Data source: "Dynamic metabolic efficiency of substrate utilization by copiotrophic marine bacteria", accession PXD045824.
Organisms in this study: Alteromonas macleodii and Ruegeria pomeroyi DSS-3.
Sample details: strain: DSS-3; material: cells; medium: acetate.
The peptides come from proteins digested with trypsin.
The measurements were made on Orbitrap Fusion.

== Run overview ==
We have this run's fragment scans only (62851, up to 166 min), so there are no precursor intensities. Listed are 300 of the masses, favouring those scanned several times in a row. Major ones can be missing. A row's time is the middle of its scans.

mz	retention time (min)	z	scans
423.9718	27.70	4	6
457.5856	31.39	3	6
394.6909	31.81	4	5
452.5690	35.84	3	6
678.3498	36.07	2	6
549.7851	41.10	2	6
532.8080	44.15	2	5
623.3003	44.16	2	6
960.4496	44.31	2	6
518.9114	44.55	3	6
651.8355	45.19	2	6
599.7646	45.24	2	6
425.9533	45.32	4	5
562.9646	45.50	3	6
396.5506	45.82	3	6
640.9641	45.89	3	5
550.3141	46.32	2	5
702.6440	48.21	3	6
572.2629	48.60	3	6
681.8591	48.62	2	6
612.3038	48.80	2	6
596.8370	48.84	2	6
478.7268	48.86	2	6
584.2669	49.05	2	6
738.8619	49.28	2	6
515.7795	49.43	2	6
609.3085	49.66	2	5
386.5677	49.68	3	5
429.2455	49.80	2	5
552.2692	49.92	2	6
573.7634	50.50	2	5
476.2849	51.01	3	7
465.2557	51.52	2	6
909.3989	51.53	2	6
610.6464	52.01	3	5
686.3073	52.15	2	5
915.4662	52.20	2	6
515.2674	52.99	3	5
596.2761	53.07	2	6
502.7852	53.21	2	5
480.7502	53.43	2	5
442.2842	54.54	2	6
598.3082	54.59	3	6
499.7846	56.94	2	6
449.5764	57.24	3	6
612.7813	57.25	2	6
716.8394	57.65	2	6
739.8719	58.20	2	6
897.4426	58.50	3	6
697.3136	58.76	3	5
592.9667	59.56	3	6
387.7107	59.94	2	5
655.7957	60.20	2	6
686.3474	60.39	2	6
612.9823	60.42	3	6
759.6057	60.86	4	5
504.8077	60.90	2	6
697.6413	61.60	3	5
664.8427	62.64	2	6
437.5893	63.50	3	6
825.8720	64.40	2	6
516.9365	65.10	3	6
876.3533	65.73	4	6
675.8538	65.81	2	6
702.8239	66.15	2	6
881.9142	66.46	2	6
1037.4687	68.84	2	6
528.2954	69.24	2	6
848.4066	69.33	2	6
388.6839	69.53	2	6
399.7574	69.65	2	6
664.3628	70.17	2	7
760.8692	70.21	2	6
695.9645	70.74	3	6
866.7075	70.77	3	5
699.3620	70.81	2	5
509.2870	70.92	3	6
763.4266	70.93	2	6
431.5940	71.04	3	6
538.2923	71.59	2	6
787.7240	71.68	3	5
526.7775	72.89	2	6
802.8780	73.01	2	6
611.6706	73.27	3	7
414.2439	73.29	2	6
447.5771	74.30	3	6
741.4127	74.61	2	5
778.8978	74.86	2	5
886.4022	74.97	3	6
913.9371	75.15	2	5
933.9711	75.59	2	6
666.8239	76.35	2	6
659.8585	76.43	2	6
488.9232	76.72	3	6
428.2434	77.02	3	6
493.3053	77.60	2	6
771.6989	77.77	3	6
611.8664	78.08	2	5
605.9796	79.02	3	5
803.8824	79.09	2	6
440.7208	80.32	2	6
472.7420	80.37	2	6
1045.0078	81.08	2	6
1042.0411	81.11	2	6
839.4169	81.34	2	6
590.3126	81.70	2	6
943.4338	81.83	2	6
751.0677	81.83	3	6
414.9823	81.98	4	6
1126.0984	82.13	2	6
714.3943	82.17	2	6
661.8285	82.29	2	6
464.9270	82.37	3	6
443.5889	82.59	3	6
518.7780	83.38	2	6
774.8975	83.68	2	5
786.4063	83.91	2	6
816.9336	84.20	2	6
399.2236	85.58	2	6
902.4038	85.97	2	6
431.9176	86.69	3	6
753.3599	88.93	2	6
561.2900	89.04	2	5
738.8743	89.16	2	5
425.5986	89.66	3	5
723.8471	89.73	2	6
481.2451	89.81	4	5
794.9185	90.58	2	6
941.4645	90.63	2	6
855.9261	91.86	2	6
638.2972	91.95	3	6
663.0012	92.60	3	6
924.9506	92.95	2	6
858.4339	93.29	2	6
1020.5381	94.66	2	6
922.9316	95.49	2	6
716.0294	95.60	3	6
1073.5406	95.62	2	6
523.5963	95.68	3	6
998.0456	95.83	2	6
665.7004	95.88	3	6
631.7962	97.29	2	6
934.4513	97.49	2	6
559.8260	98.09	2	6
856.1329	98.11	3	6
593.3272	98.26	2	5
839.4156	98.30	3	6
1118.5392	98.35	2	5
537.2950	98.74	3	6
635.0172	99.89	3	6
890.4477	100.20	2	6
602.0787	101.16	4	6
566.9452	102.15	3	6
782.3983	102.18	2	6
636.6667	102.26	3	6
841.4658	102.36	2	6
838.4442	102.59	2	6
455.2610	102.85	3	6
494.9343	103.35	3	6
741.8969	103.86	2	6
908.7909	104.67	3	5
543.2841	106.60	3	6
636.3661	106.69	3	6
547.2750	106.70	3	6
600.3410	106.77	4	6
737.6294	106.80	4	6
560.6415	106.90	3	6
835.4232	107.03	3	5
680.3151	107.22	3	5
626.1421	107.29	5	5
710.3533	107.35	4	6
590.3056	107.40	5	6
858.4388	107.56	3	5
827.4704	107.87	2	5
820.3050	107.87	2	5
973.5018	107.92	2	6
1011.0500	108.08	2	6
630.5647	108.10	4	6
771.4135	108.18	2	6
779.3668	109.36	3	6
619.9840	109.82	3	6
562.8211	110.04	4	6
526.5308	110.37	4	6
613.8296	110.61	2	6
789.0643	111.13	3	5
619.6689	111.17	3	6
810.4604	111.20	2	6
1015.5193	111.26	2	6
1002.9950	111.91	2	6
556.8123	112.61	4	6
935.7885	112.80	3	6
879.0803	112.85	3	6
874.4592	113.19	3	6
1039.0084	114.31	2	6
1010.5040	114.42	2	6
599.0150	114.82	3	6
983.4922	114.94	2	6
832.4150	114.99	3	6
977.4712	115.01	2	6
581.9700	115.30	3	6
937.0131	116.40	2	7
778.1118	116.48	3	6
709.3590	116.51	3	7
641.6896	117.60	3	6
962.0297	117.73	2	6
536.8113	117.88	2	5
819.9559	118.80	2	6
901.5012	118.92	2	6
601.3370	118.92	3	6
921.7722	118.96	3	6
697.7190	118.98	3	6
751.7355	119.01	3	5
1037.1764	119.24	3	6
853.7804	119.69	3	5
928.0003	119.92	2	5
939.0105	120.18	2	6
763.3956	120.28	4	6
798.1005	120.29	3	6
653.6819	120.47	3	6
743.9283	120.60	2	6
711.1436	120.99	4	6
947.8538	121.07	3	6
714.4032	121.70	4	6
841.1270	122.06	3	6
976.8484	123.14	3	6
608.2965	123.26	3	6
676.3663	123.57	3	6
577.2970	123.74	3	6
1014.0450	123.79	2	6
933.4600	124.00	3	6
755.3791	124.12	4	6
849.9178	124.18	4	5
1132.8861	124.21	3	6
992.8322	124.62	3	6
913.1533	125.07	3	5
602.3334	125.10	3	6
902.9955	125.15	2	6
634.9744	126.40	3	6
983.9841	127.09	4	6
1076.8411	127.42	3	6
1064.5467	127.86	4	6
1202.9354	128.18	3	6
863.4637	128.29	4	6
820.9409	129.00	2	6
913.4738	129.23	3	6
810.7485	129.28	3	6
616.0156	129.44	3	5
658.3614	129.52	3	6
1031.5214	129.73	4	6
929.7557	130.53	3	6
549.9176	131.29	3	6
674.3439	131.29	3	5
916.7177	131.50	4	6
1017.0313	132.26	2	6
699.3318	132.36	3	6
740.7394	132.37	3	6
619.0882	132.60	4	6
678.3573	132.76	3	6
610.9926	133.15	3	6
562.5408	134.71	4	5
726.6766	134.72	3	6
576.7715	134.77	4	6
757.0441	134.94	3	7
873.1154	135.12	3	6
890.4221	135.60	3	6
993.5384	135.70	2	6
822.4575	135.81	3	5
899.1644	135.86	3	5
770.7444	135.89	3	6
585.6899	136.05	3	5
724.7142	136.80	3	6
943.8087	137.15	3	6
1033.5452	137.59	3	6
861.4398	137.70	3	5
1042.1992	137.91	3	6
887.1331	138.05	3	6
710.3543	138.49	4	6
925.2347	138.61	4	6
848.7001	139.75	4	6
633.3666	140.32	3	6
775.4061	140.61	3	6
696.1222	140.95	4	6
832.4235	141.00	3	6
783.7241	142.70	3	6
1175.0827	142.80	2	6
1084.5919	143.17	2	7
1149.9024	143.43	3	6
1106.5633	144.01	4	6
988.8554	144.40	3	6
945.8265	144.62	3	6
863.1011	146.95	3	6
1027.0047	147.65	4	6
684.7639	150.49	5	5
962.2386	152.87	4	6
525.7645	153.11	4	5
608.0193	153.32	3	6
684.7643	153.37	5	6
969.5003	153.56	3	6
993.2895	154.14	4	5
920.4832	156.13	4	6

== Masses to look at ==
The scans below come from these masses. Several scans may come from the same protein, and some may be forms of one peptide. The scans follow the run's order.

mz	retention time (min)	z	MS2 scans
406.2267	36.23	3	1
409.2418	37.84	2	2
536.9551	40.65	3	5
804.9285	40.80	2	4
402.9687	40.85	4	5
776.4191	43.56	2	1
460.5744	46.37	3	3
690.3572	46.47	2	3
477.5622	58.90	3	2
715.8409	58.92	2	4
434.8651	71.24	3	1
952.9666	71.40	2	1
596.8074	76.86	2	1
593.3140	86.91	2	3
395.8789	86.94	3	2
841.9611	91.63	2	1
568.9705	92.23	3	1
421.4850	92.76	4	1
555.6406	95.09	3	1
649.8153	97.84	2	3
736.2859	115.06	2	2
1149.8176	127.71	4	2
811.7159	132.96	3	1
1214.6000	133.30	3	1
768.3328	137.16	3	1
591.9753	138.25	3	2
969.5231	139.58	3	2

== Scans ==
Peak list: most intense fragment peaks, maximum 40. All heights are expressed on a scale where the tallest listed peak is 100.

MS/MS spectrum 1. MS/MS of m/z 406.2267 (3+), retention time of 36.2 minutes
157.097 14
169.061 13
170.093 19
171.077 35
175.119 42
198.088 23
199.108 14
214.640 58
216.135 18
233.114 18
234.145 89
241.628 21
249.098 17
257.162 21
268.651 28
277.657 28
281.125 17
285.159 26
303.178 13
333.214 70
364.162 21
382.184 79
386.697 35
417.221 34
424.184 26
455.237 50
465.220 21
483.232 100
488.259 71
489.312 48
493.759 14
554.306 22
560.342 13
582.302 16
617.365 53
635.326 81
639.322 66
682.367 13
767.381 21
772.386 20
Matched peaks: 483.23 [b5-H2O+] | 234.15 [y2+] | 382.18 [b4-H2O+] | 333.21 [y3+] | 639.32 [b7-H2O+] | 617.37 [y7+] | 489.31 [y5+] | 285.16 [internal VGAG] | 767.38 [b9-H2O+] | 216.14 [y2-H2O+] | 582.30 [b6-H2O+] | 157.10 [internal VG] | 560.34 [y6+] | 169.06 [b2-H2O+]
Possible peptides:
  EGGRTVGAGVVSK 90%
From: Elongation factor Tu (tuf1, Q5LMR5)
Another precursor seems to contribute: QSPEHFANQR (3+), giving 175.12 [y1+] | 303.18 [y2+] | 417.22 [y3+] | 488.26 [y4+] | 635.33 [y5+] | 772.39 [y6+]

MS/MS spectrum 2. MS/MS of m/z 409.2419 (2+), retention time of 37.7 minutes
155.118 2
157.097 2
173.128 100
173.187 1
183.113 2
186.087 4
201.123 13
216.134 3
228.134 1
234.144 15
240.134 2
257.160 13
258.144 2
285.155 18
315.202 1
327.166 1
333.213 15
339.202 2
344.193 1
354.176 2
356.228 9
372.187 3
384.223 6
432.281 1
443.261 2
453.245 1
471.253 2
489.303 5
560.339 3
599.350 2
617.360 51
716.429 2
Against scan 1, this peptide measures about 399.19 Da lighter. The peaks in common include scan 1's y2+, y3+, y5+, y6+ and y7+.
Matched peaks: 173.13 [a2+] | 617.36 [y7+] | 285.16 [internal VGAG] | 234.14 [y2+] | 333.21 [y3+] | 201.12 [b2+] | 489.30 [y5+] | 186.09 [internal GAG] | 560.34 [y6+] | 216.13 [y2-H2O+] | 258.14 [b3+] | 716.43 [y8+] | 157.10 [internal VG] | 183.11 [b2-H2O+] | 240.13 [b3-H2O+] | 599.35 [y7-H2O+] | 228.13 [internal VGA] | 315.20 [y3-H2O+] | 432.28 [y4+]
Possible peptides:
  TVGAGVVSK 99%
From: Elongation factor Tu (tuf1, Q5LMR5)

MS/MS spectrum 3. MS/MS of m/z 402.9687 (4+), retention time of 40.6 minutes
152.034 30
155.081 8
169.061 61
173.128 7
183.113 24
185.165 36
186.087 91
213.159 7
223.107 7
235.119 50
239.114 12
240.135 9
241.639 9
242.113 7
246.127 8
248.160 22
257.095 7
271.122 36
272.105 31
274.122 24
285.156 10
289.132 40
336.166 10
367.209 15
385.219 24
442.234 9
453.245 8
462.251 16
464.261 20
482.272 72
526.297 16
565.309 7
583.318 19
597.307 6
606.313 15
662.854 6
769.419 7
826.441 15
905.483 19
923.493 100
Matched peaks: 923.49 [y9+] | 186.09 [b2+] | 482.27 [y4+] | 169.06 [b2-NH3+] | 235.12 [internal PH] | 289.13 [internal C[+57.0215]K] | 185.17 [internal VL-CO] | 274.12 [internal LC[+57.0215]] | 385.22 [y3+] | 248.16 [y2+] | 464.26 [y4-H2O+] | 583.32 [y5+] | 905.48 [y9-H2O+] | 526.30 [y10++] | 462.25 [y9++] | 367.21 [y3-H2O+] | 606.31 [y11++] | 826.44 [y8+] | 239.11 [internal HT] | 336.17 [internal TPH] | 285.16 [b3+] | 241.64 [y4++] | 442.23 [y12+++] | 155.08 [internal PG] | 453.25 [y9-H2O++] | 246.13 [internal LC[+57.0215]-CO] | 242.11 [internal PGS] | 769.42 [y7+] | 213.16 [internal VL] | 565.31 [y5-H2O+] | 597.31 [y11-H2O++] | 662.85 [y12++]
Possible peptides:
  GQVLC[+57.0215]KPGSVTPHTK 99%
From: Elongation factor Tu (tuf1, Q5LMR5)

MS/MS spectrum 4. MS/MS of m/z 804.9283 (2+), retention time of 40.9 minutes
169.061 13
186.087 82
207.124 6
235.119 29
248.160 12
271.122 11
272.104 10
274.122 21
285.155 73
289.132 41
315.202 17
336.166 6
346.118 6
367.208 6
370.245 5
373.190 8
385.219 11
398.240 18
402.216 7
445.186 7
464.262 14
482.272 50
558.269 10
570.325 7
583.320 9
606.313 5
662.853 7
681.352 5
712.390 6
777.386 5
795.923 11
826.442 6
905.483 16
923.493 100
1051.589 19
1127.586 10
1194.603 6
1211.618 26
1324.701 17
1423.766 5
Same neutral mass as scan 3, in a different charge state and at about the same time. Shared peaks include that scan's y2+, y3+, y4+, y5+, y8+, y9+, y11++ and y12++.
Matched peaks: 923.49 [y9+] | 186.09 [b2+] | 285.16 [b3+] | 482.27 [y4+] | 289.13 [internal C[+57.0215]K] | 235.12 [internal PH] | 1211.62 [y11+] | 274.12 [internal LC[+57.0215]] | 1051.59 [y10+] | 398.24 [b4+] | 1324.70 [y12+] | 905.48 [y9-H2O+] | 464.26 [y4-H2O+] | 169.06 [b2-NH3+] | 248.16 [y2+] | 385.22 [y3+] | 795.92 [precursor-H2O++] | 558.27 [b5+] | 1127.59 [b11+] | 583.32 [y5+] | 373.19 [internal VLC[+57.0215]] | 662.85 [y12++] | 402.22 [internal LC[+57.0215]K] | 826.44 [y8+] | 336.17 [internal TPH] | 712.39 [y13++] | 367.21 [y3-H2O+] | 207.12 [internal PH-CO] | 1194.60 [y11-NH3+] | 606.31 [y11++] | 1423.77 [y13+] | 681.35 [b13++] | 370.25 [a4+]
Possible peptides:
  GQVLC[+57.0215]KPGSVTPHTK 99%
From: Elongation factor Tu (tuf1, Q5LMR5)

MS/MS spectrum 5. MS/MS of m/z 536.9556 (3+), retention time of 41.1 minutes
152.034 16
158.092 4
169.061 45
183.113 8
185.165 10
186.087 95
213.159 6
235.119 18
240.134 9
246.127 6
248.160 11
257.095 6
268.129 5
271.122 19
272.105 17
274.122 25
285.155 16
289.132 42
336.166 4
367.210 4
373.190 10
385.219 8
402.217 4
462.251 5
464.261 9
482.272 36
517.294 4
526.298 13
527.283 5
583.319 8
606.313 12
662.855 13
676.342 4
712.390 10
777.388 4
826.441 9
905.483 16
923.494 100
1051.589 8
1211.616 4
The same neutral mass as scan 3, in a different charge state. Shared peaks include that scan's y4+, y5+, y8+, y9+, y9++, y10++, y11++ and y12++.
Matched peaks: 923.49 [y9+] | 186.09 [b2+] | 169.06 [b2-NH3+] | 289.13 [internal C[+57.0215]K] | 482.27 [y4+] | 274.12 [internal LC[+57.0215]] | 235.12 [internal PH] | 285.16 [b3+] | 905.48 [y9-H2O+] | 526.30 [y10++] | 662.86 [y12++] | 606.31 [y11++] | 248.16 [y2+] | 373.19 [internal VLC[+57.0215]] | 712.39 [y13++] | 185.17 [internal VL-CO] | 826.44 [y8+] | 464.26 [y4-H2O+] | 1051.59 [y10+] | 385.22 [y3+] | 583.32 [y5+] | 246.13 [internal LC[+57.0215]-CO] | 213.16 [internal VL] | 462.25 [y9++] | 268.13 [b3-NH3+] | 158.09 [a2+] | 336.17 [internal TPH] | 367.21 [y3-H2O+] | 402.22 [internal LC[+57.0215]K] | 1211.62 [y11+] | 517.29 [y10-H2O++]
Possible peptides:
  GQVLC[+57.0215]KPGSVTPHTK 99%
From: Elongation factor Tu (tuf1, Q5LMR5)

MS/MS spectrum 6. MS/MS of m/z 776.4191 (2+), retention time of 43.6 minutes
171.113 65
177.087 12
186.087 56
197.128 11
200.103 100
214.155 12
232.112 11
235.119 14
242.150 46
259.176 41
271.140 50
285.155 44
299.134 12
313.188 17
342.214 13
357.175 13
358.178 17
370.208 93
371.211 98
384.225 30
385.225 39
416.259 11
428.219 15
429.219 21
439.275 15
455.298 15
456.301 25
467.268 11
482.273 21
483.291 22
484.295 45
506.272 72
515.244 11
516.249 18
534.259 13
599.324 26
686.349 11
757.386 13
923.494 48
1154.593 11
Against scan 4, this peptide measures about 57.02 Da lighter. Shared peaks include that scan's b2+, b3+, y3+, y4+ and y9+. Shifted by that mass: scan 4's y11+ to 1154.59.
Matched peaks: 186.09 [b2+] | 923.49 [y9+] | 285.16 [b3+] | 385.23 [y3+] | 482.27 [y4+] | 1154.59 [y11+]
Possible peptides:
  GQVLCKPGSVTPHTK 75%
  anything else 25%
From: Elongation factor Tu (tuf1, Q5LMR5), if the peptide is right

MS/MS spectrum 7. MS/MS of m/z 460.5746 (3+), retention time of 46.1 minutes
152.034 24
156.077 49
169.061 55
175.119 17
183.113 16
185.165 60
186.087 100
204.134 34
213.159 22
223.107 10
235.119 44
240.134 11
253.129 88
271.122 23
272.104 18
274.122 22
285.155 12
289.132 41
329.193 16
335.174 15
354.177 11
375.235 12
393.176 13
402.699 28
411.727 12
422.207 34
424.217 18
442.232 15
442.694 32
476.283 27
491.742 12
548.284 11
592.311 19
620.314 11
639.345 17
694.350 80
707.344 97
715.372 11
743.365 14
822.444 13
Compared with scan 4, this peptide measures about 229.14 Da lighter. Recurring here: scan 4's b2+ and b3+. Moved by the same mass: that scan's y3+ to 156.08 (y1+ here), y4+ to 253.13 (y2+ here), y5+ to 354.18 (y3+ here), y9+ to 694.35 (y7+ here), y10+ to 822.44 (y8+ here).
Matched peaks: 186.09 [b2+] | 253.13 [y2+] | 694.35 [y7+] | 169.06 [b2-NH3+] | 156.08 [y1+] | 235.12 [y2-H2O+] | 442.23 [internal PGSVT] | 335.17 [b6-NH3++] | 822.44 [y8+] | 491.74 [y9++] | 285.16 [b3+] | 411.73 [y8++] | 548.28 [y10++] | 354.18 [y3+]
Possible peptides:
  GQVLC[+57.0215]KPGSVTPH 99%
From: Elongation factor Tu (tuf1, Q5LMR5)

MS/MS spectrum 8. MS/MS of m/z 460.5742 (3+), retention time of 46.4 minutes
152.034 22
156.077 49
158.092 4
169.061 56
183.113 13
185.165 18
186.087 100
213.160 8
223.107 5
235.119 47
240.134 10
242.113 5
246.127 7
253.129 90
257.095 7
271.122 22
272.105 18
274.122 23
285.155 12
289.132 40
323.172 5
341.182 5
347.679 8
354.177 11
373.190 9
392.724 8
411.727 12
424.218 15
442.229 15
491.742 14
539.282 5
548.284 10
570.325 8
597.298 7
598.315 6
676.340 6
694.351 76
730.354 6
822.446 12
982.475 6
Same precursor as scan 7 and at about the same time. Shared peaks include that scan's y1+, y2+, y3+, y7+, y8+, y8++, y9++ and y10++.
Matched peaks: 186.09 [b2+] | 253.13 [y2+] | 694.35 [y7+] | 169.06 [b2-NH3+] | 156.08 [y1+] | 235.12 [y2-H2O+] | 289.13 [internal C[+57.0215]K] | 274.12 [internal LC[+57.0215]] | 185.17 [internal VL-CO] | 442.23 [internal PGSVT] | 491.74 [y9++] | 822.45 [y8+] | 285.16 [b3+] | 411.73 [y8++] | 354.18 [y3+] | 548.28 [y10++] | 373.19 [internal VLC[+57.0215]] | 213.16 [internal VL] | 347.68 [y7++] | 246.13 [internal LC[+57.0215]-CO] | 597.30 [y6+] | 982.48 [y9+] | 676.34 [y7-H2O+] | 242.11 [internal PGS] | 341.18 [internal PGSV] | 539.28 [y10-H2O++] | 158.09 [a2+]
Possible peptides:
  GQVLC[+57.0215]KPGSVTPH 99%
From: Elongation factor Tu (tuf1, Q5LMR5)

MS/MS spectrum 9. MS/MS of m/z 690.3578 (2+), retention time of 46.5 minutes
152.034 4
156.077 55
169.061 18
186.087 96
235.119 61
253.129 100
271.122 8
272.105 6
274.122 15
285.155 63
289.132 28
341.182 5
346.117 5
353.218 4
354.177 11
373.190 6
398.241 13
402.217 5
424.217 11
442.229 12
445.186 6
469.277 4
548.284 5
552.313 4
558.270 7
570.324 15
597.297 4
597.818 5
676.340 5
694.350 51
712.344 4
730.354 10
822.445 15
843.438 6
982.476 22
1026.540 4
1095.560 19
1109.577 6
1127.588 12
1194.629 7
Same neutral mass as scan 8, at another charge and at about the same time. Recurring here: that scan's y1+, y2+, y3+, y6+, y7+, y8+, y9+ and y10++.
Matched peaks: 253.13 [y2+] | 186.09 [b2+] | 285.16 [b3+] | 235.12 [y2-H2O+] | 156.08 [y1+] | 694.35 [y7+] | 289.13 [internal C[+57.0215]K] | 982.48 [y9+] | 1095.56 [y10+] | 169.06 [b2-NH3+] | 822.45 [y8+] | 274.12 [internal LC[+57.0215]] | 398.24 [b4+] | 442.23 [internal PGSVT] | 1127.59 [b11+] | 354.18 [y3+] | 1194.63 [y11+] | 558.27 [b5+] | 1109.58 [b11-H2O+] | 373.19 [internal VLC[+57.0215]] | 341.18 [internal PGSV] | 676.34 [y7-H2O+] | 548.28 [y10++] | 402.22 [internal LC[+57.0215]K] | 597.82 [y11++] | 1026.54 [b10+] | 597.30 [y6+]
Possible peptides:
  GQVLC[+57.0215]KPGSVTPH 99%
From: Elongation factor Tu (tuf1, Q5LMR5)

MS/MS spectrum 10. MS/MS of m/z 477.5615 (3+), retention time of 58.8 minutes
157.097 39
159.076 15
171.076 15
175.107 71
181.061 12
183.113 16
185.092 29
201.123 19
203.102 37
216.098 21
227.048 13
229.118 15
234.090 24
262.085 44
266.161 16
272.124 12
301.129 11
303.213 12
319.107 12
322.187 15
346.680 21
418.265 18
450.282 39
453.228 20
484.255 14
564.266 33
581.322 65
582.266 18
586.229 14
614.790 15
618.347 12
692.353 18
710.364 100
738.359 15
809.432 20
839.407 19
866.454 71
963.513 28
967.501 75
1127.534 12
Matched peaks: 710.36 [y5+] | 967.50 [y8+] | 175.11 [a2+] | 866.45 [y7+] | 581.32 [y4+] | 262.09 [internal TC[+57.0215]] | 157.10 [internal GV] | 450.28 [y3+] | 203.10 [b2+] | 564.27 [y9++] | 185.09 [b2-H2O+] | 234.09 [internal TC[+57.0215]-CO] | 346.68 [y5-H2O++] | 809.43 [y6+] | 201.12 [internal VE-CO] | 692.35 [y5-H2O+] | 229.12 [internal VE] | 614.79 [y10++] | 159.08 [internal TG] | 484.26 [y8++] | 319.11 [internal C[+57.0215]TG] | 1127.53 [y9+] | 303.21 [y2+]
Possible peptides:
  TTTC[+57.0215]TGVEMFRK 99%
From: Elongation factor Tu (tuf1, Q5LMR5)

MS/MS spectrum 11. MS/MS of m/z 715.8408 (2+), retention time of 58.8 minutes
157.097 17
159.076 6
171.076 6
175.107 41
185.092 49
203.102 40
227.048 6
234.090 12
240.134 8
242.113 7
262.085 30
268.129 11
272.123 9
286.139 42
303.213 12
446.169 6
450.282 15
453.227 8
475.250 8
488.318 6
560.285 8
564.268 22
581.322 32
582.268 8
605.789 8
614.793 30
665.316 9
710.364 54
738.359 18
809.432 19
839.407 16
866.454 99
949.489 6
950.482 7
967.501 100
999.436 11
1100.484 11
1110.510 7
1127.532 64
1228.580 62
Same neutral mass as scan 10, at another charge and at about the same time. Shared peaks include that scan's y4+, y5+, y6+, y7+, y8+, y9+, y9++ and y10++.
Matched peaks: 967.50 [y8+] | 866.45 [y7+] | 1127.53 [y9+] | 1228.58 [y10+] | 710.36 [y5+] | 185.09 [b2-H2O+] | 286.14 [b3-H2O+] | 175.11 [a2+] | 203.10 [b2+] | 581.32 [y4+] | 614.79 [y10++] | 262.09 [internal TC[+57.0215]] | 564.27 [y9++] | 809.43 [y6+] | 157.10 [internal GV] | 450.28 [y3+] | 303.21 [y2+] | 234.09 [internal TC[+57.0215]-CO] | 665.32 [y11++] | 605.79 [y10-H2O++] | 475.25 [y8-H2O++] | 950.48 [y8-NH3+] | 1110.51 [y9-NH3+] | 949.49 [y8-H2O+] | 159.08 [internal TG] | 446.17 [b4-H2O+]
Possible peptides:
  TTTC[+57.0215]TGVEMFRK 99%
From: Elongation factor Tu (tuf1, Q5LMR5)

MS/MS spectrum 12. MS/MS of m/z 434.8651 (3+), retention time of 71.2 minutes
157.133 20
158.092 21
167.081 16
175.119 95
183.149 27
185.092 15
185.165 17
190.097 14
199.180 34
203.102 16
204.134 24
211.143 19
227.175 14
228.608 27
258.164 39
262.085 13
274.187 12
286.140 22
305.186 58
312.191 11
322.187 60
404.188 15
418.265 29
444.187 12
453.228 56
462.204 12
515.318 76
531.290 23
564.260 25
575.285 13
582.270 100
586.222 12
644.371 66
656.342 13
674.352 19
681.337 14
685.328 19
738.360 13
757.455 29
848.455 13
Relative to scan 10, the neutral mass is about 128.09 Da lighter. Recurring here: that scan's b2+. Moved by the same mass: that scan's y2+ to 175.12 (y1+ here), y3+ to 322.19 (y2+ here), y4+ to 453.23 (y3+ here), y5+ to 582.27 (y4+ here), y6+ to 681.34 (y5+ here).
Matched peaks: 582.27 [y4+] | 175.12 [y1+] | 322.19 [y2+] | 453.23 [y3+] | 564.26 [y4-H2O+] | 286.14 [b3-H2O+] | 158.09 [y1-NH3+] | 203.10 [b2+] | 185.09 [b2-H2O+] | 681.34 [y5+] | 738.36 [y6+]
Possible peptides:
  TTTC[+57.0215]TGVEMFR 99%
From: Elongation factor Tu (tuf1, Q5LMR5)

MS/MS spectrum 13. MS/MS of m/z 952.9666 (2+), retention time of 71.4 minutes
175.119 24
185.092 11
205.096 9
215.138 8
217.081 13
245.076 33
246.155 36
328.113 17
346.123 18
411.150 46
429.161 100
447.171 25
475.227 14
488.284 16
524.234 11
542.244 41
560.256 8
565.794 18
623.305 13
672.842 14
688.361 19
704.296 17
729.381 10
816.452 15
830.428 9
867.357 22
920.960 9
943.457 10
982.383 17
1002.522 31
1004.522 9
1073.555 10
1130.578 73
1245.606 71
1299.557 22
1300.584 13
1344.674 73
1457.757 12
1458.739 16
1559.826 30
Matched peaks: no assignments
Possible peptides: unknown
Several fragments fit a peptide of similar m/z: DETTIVDGAGEKAEIEAR (2+), giving 175.12 [y1+] | 245.08 [b2+] | 246.16 [y2+] | 346.12 [b3+] | 447.17 [b4+] | 488.28 [y4+] | 560.26 [b5+] | 688.36 [y6+] | 816.45 [y7+] | 1002.52 [y9+] | 1073.56 [y10+] | 1130.58 [y11+] | 1245.61 [y12+] | 1344.67 [y13+] | 1457.76 [y14+]

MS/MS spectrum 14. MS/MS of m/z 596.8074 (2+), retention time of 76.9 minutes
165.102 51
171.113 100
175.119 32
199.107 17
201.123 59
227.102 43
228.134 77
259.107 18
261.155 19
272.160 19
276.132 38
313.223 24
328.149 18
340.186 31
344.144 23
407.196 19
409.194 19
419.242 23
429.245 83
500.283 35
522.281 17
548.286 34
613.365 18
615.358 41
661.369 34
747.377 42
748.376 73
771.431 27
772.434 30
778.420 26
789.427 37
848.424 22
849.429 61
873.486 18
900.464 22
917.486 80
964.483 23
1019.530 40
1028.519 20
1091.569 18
Matched peaks: 917.49 [y7+] | 276.13 [b2+] | 789.43 [y6+] | 548.29 [y4+] | 661.37 [y5+] | 175.12 [y1+] | 419.24 [y3+] | 900.46 [y7-NH3+] | 1028.52 [y8-NH3+] | 259.11 [b2-NH3+]
Possible peptides:
  FQQQIEMLR 99%
From: DUF4174 domain-containing protein (SPO1103, Q5LUF1)
Another precursor seems to contribute: DIDAYGGLVNR (2+), giving 344.14 [b3+] | 615.36 [y6+] | 778.42 [y7+] | 964.48 [y9+]

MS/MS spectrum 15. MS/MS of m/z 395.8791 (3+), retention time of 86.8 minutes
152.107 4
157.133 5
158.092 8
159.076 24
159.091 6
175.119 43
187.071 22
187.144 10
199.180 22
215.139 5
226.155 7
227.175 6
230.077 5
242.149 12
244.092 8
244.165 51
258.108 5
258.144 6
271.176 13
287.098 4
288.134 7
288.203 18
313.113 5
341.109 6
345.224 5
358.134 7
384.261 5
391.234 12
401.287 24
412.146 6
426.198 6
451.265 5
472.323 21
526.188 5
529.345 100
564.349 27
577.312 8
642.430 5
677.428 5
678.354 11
Matched peaks: 529.35 [y5+] | 175.12 [y1+] | 401.29 [y3+] | 159.08 [a2+] | 187.07 [b2+] | 199.18 [internal LL-CO] | 472.32 [y4+] | 288.20 [y2+] | 271.18 [y2-NH3+] | 242.15 [internal IGA] | 244.09 [internal AGD] | 158.09 [y1-NH3+] | 358.13 [internal AGDN] | 412.15 [b5-H2O+] | 227.18 [internal LL] | 642.43 [y6+] | 230.08 [internal DN] | 258.11 [b3+] | 526.19 [b6-H2O+] | 384.26 [y3-NH3+] | 287.10 [internal GDN]
Possible peptides:
  GEAGDNIGALLR 99%
From: Elongation factor Tu (tuf1, Q5LMR5)

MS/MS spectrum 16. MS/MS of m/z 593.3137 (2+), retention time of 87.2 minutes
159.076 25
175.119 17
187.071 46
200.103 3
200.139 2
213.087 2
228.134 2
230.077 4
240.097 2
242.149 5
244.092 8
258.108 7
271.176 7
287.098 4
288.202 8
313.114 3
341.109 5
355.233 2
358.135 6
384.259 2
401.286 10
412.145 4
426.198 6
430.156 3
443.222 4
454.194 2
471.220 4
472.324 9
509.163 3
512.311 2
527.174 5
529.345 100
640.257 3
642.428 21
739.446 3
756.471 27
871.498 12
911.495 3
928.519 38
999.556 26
Same neutral mass as scan 15, at another charge and at about the same time. The peaks in common include that scan's b2+, b3+, y1+, y2+, y3+, y4+, y5+ and y6+.
Matched peaks: 529.35 [y5+] | 187.07 [b2+] | 928.52 [y9+] | 756.47 [y7+] | 999.56 [y10+] | 159.08 [a2+] | 642.43 [y6+] | 175.12 [y1+] | 871.50 [y8+] | 401.29 [y3+] | 472.32 [y4+] | 288.20 [y2+] | 244.09 [internal AGD] | 258.11 [b3+] | 271.18 [y2-NH3+] | 358.14 [internal AGDN] | 242.15 [internal IGA] | 527.17 [b6-NH3+] | 412.15 [b5-H2O+] | 230.08 [internal DN] | 287.10 [internal GDN] | 739.45 [y7-NH3+] | 640.26 [b7-NH3+] | 911.50 [y9-NH3+] | 430.16 [b5+] | 384.26 [y3-NH3+] | 200.14 [internal NI-CO] | 228.13 [internal NI] | 240.10 [b3-H2O+] | 355.23 [internal IGAL]
Possible peptides:
  GEAGDNIGALLR 99%
From: Elongation factor Tu (tuf1, Q5LMR5)

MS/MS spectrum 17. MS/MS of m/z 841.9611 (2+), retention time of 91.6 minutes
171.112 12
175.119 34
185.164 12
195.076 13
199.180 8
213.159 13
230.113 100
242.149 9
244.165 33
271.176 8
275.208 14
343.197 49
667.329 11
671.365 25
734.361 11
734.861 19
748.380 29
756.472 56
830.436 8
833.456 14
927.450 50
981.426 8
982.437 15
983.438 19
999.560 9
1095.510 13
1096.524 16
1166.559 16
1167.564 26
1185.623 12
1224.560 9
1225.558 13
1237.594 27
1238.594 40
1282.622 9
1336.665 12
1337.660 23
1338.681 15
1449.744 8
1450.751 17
Relative to scan 16, the neutral mass is about 497.29 Da heavier. Recurring here: that scan's y1+, y7+ and y10+. Shifted by that mass: scan 16's b5+ to 927.45 (b9+ here).
Matched peaks: 756.47 [y7+] | 927.45 [b9+] | 175.12 [y1+] | 671.37 [y13++] | 833.46 [precursor-NH3++] | 1185.62 [y12+] | 999.56 [y10+] | 242.15 [internal IGA] | 199.18 [a2+] | 271.18 [y2-NH3+]
Possible peptides:
  LLDRGEAGDNIGALLR 90%
From: Elongation factor Tu (tuf1, Q5LMR5)

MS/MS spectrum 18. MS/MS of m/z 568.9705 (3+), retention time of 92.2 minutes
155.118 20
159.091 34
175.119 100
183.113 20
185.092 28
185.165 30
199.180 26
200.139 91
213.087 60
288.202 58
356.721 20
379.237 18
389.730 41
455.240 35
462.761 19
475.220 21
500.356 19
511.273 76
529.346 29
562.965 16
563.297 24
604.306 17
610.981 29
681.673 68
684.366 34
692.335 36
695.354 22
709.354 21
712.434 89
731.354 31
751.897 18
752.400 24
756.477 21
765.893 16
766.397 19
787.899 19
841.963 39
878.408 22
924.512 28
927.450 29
Matched peaks: 175.12 [y1+] | 511.27 [y10++] | 288.20 [y2+] | 455.24 [y13+++] | 684.37 [b6+] | 731.35 [y14-NH3++] | 529.35 [y5+] | 199.18 [a2+] | 563.30 [precursor-NH3+++] | 475.22 [b9++] | 756.48 [y7+] | 709.35 [b14++] | 787.90 [y15-NH3++] | 766.40 [b15++ 13C] | 604.31 [y12++] | 765.89 [b15++] | 562.97 [precursor-H2O+++]
Possible peptides:
  LLDRGEAGDNIGALLR with a sodium ion in place of a proton (+21.982 Da) (unlocalised) 40%
  anything else 60%
From: Elongation factor Tu (tuf1, Q5LMR5), if the peptide is right

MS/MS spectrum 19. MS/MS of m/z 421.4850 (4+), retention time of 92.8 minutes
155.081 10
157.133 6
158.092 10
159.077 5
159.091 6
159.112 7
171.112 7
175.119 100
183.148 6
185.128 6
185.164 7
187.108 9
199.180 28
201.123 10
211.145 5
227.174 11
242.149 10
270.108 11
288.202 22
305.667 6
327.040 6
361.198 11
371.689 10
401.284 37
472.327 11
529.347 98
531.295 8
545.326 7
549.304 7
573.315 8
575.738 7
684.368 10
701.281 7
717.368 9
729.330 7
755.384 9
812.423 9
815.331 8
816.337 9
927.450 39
Relative to scan 15, the neutral mass is about 497.30 Da heavier. Recurring here: that scan's y1+, y2+, y3+, y4+ and y5+. Moved by the same mass: scan 15's b2+ to 684.37 (b6+ here).
Matched peaks: 175.12 [y1+] | 529.35 [y5+] | 927.45 [b9+] | 401.28 [y3+] | 199.18 [a2+] | 288.20 [y2+] | 472.33 [y4+] | 227.17 [b2+] | 158.09 [y1-NH3+] | 684.37 [b6+] | 242.15 [internal IGA] | 812.42 [b8+] | 171.11 [internal IG] | 185.13 [internal AL] | 157.13 [internal AL-CO]
Possible peptides:
  LLDRGEAGDNIGALLR 99%
From: Elongation factor Tu (tuf1, Q5LMR5)

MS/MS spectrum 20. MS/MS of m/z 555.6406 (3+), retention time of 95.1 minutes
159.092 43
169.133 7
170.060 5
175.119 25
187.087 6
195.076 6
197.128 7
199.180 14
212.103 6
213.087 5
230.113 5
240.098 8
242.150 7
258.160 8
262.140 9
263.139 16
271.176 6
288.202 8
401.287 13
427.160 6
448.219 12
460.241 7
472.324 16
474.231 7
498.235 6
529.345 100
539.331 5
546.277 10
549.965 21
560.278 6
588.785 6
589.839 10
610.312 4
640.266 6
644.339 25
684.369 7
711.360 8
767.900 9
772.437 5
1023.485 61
Matched peaks: 529.35 [y5+] | 1023.49 [b10+] | 175.12 [y1+] | 549.97 [precursor-NH3+++] | 472.32 [y4+] | 199.18 [a2+] | 401.29 [y3+] | 767.90 [y15-NH3++] | 711.36 [y14-NH3++] | 288.20 [y2+] | 242.15 [internal IGA] | 684.37 [b6+] | 560.28 [b11-NH3++] | 588.79 [b12-NH3++] | 271.18 [y2-NH3+]
Possible peptides:
  LLDRGEAGD[-18.0106]NIGALLR 35%
  anything else 65%
From: Elongation factor Tu (tuf1, Q5LMR5), if the peptide is right

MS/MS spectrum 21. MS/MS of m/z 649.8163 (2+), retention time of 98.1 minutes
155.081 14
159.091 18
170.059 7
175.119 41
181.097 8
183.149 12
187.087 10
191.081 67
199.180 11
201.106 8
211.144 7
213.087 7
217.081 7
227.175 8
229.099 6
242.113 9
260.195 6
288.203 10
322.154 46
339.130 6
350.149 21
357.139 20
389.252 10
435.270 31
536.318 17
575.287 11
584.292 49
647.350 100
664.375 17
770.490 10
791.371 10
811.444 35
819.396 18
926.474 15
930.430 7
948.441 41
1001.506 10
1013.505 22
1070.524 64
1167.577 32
Matched peaks: 647.35 [y5-NH3+] | 1070.52 [y9+] | 584.29 [y10++] | 175.12 [y1+] | 811.44 [y6+] | 1167.58 [y10+] | 1013.51 [y8+] | 357.14 [internal PGSD] | 664.38 [y5+] | 536.32 [y4+] | 926.47 [y7+] | 155.08 [internal PG] | 575.29 [y10-H2O++] | 288.20 [y2+] | 389.25 [y3+] | 242.11 [internal PGS] | 201.11 [a2+] | 229.10 [b2+]
Possible peptides:
  MPGSDFQFTIR 90%
From: Uncharacterized protein (SPO1097, Q5LUF7)

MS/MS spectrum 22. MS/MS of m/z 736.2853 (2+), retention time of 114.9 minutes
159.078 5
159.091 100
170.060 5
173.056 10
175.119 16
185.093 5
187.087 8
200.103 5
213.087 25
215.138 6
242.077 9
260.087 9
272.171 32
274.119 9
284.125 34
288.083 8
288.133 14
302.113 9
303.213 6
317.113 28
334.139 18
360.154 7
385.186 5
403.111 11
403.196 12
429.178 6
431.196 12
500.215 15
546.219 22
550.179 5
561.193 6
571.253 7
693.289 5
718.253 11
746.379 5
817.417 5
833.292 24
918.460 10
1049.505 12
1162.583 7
Matched peaks: 159.09 [W immonium] | 284.13 [internal PDA] | 546.22 [internal PDAFD] | 334.14 [y2+] | 500.22 [b5-H2O+] | 288.13 [b3-H2O+] | 403.20 [b4+] | 431.20 [internal FPDA] | 403.11 [internal DGDD] | 288.08 [internal DGD] | 360.15 [internal FPD] | 571.25 [b6-H2O+] | 385.19 [b4-H2O+] | 159.08 [b2+]
Possible peptides:
  ASFPDAFDGDDWE 90%
From: Uncharacterized protein (SPO1097, Q5LUF7)

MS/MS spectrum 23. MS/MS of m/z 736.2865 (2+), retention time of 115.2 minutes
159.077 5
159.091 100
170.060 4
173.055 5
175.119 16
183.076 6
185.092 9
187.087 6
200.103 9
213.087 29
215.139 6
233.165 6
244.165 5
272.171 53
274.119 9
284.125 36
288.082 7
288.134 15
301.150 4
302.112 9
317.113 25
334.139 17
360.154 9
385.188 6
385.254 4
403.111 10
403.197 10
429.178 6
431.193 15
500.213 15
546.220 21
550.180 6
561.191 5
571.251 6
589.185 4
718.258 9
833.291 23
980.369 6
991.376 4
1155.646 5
The same precursor as scan 22 and at about the same time. Recurring here: scan 22's b2+, b4+ and y2+.
Matched peaks: 159.09 [W immonium] | 284.13 [internal PDA] | 546.22 [internal PDAFD] | 334.14 [y2+] | 431.19 [internal FPDA] | 500.21 [b5-H2O+] | 288.13 [b3-H2O+] | 403.11 [internal DGDD] | 403.20 [b4+] | 360.15 [internal FPD] | 288.08 [internal DGD] | 571.25 [b6-H2O+] | 385.19 [b4-H2O+] | 159.08 [b2+]
Possible peptides:
  ASFPDAFDGDDWE 90%
From: Uncharacterized protein (SPO1097, Q5LUF7)

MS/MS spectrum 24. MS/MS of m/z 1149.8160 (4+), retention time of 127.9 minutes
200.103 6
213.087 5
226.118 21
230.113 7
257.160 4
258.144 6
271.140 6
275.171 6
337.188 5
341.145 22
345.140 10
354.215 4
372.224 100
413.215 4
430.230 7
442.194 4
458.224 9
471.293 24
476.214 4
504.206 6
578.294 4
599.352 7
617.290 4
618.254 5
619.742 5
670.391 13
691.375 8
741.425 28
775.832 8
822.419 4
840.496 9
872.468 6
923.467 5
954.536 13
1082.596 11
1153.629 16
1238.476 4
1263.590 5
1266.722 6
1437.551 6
Matched peaks: no assignments
Possible peptides: unassigned

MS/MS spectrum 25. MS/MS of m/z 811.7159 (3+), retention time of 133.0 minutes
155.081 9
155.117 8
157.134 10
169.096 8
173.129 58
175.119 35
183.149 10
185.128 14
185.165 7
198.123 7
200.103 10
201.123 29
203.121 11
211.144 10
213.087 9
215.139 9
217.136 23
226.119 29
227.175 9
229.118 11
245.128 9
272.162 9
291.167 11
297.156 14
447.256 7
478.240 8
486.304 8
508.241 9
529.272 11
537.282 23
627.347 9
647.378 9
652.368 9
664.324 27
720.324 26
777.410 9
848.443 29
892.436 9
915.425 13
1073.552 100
Matched peaks: 1073.55 [y9+] | 175.12 [y1+] | 848.44 [y7+] | 664.32 [y5+] | 537.28 [y9++] | 297.16 [internal PQA] | 915.43 [b10-H2O+] | 203.12 [a2+] | 272.16 [internal LTG] | 777.41 [y6+] | 478.24 [y4+]
Possible peptides:
  VMTLTGDGSAMYMPQALWTMAR selected as M+2 90%
From: Thiamine pyrophosphate-binding domain protein (SPO2883, Q5LPG5)

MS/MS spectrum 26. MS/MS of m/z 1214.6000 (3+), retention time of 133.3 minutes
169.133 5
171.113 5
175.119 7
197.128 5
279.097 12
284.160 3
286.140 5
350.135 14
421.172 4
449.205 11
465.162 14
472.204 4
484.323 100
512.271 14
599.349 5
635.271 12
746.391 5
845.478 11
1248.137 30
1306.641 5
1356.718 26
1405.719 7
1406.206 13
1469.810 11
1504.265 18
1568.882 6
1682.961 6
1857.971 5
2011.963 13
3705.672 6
Matched peaks: no assignments
Possible peptides: unknown

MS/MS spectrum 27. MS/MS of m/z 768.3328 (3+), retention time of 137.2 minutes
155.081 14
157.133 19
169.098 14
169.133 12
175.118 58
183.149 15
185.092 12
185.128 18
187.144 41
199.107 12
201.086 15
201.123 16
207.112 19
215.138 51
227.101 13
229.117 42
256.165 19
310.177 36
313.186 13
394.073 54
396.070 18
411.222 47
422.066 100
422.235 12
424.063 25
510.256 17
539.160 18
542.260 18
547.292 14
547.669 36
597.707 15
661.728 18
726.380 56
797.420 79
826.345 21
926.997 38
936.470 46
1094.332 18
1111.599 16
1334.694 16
Matched peaks: no assignments
Possible peptides: no reliable match

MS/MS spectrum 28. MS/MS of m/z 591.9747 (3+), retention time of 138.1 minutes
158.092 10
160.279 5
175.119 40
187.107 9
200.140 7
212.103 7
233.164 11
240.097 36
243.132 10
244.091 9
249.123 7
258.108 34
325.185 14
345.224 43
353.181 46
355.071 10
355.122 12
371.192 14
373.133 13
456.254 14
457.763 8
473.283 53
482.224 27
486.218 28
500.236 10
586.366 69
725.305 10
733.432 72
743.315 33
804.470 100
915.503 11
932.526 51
Matched peaks: 804.47 [y7+] | 733.43 [y6+] | 586.37 [y5+] | 473.28 [y4+] | 932.53 [y8+] | 353.18 [b3-H2O+] | 345.22 [y3+] | 175.12 [y1+] | 240.10 [b2-H2O+] | 258.11 [b2+] | 743.32 [b6+] | 486.22 [internal IEQD] | 482.22 [b4-H2O+] | 456.25 [y4-NH3+] | 371.19 [b3+] | 373.13 [internal EQD] | 355.12 [internal EQD-H2O] | 915.50 [y8-NH3+] | 725.31 [b6-H2O+] | 500.24 [b4+] | 243.13 [internal IE] | 158.09 [y1-NH3+] | 244.09 [internal QD]
Possible peptides:
  EQIEQDVQAFLQGLR 99%
From: PqqA binding protein (pqqD, Q5LTB3)

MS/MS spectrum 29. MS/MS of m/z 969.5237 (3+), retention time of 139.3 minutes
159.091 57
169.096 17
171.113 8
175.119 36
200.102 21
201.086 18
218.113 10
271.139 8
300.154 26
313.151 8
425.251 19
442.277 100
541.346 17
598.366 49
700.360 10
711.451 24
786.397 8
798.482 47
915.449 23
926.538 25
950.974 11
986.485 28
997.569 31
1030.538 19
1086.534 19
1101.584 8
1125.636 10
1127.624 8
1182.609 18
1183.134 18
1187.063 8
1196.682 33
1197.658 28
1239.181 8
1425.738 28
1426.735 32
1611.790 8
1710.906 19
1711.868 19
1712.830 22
Matched peaks: 442.28 [y4+] | 159.09 [W immonium] | 598.37 [y6+] | 798.48 [y8+] | 175.12 [y1+] | 1196.68 [y12+] | 1426.74 [b13+ 13C] | 997.57 [y10+] | 1425.74 [b13+] | 300.15 [b3+] | 926.54 [y9+] | 711.45 [y7+] | 200.10 [internal AQ] | 425.25 [y4-NH3+] | 169.10 [internal PA] | 541.35 [y5+] | 1125.64 [y11+] | 271.14 [internal AQA] | 171.11 [internal VA]
Possible peptides:
  ALDMLSLERPAIDWVAQAQSLGVPAVR 99%
From: Thiamine pyrophosphate-binding domain protein (SPO2883, Q5LPG5)

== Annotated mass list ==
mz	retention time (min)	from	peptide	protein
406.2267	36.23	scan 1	EGGRTVGAGVVSK	tuf1
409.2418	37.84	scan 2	TVGAGVVSK	tuf1
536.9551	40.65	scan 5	GQVLC[+57.0215]KPGSVTPHTK	tuf1
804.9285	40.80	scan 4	GQVLC[+57.0215]KPGSVTPHTK	tuf1
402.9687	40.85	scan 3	GQVLC[+57.0215]KPGSVTPHTK	tuf1
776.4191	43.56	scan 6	GQVLCKPGSVTPHTK (uncertain)	tuf1, if the peptide is right
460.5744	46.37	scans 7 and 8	GQVLC[+57.0215]KPGSVTPH	tuf1
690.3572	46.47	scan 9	GQVLC[+57.0215]KPGSVTPH	tuf1
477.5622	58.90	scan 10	TTTC[+57.0215]TGVEMFRK	tuf1
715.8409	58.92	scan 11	TTTC[+57.0215]TGVEMFRK	tuf1
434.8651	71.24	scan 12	TTTC[+57.0215]TGVEMFR	tuf1
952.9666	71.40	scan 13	unknown	-
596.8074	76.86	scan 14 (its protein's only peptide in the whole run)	FQQQIEMLR	DUF4174 domain-containing protein (Q5LUF1) (rests on one peptide)
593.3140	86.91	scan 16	GEAGDNIGALLR	tuf1
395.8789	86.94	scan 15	GEAGDNIGALLR	tuf1
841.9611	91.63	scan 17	LLDRGEAGDNIGALLR	tuf1
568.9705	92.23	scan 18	LLDRGEAGDNIGALLR + a sodium ion in place of a proton (+21.982 Da) (site open) (only a guess)	tuf1, if the peptide is right
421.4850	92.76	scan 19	LLDRGEAGDNIGALLR	tuf1
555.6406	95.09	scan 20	LLDRGEAGD[-18.0106]NIGALLR (only a guess)	tuf1, if the peptide is right
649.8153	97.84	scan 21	MPGSDFQFTIR	Uncharacterized protein (Q5LUF7)
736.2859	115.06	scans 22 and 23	ASFPDAFDGDDWE	Uncharacterized protein (Q5LUF7)
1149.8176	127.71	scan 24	unknown	-
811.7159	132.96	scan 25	VMTLTGDGSAMYMPQALWTMAR selected as M+2	Thiamine pyrophosphate-binding domain protein (Q5LPG5)
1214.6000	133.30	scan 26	unknown	-
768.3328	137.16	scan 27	unknown	-
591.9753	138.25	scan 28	EQIEQDVQAFLQGLR	pqqD
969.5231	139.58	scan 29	ALDMLSLERPAIDWVAQAQSLGVPAVR	Thiamine pyrophosphate-binding domain protein (Q5LPG5)

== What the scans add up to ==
- Scans 1, 2, 3, 4, 5, 7, 8, 9, 10, 11, 12, 15, 16, 17 and 19: 8 peptides of Elongation factor Tu (tuf1, Q5LMR5). These scans cover residues 250-277, 287-301 and 376-388 of its 391 residues. Scans 6, 18 and 20 may belong here too.
- Scans 21, 22 and 23: 2 peptides of Uncharacterized protein (SPO1097, Q5LUF7). These scans cover residues 11-21 and 107-119 of its 119 residues.
- Scans 25 and 29: 2 peptides of Thiamine pyrophosphate-binding domain protein (SPO2883, Q5LPG5). These scans cover residues 408-429 and 463-489 of its 516 residues.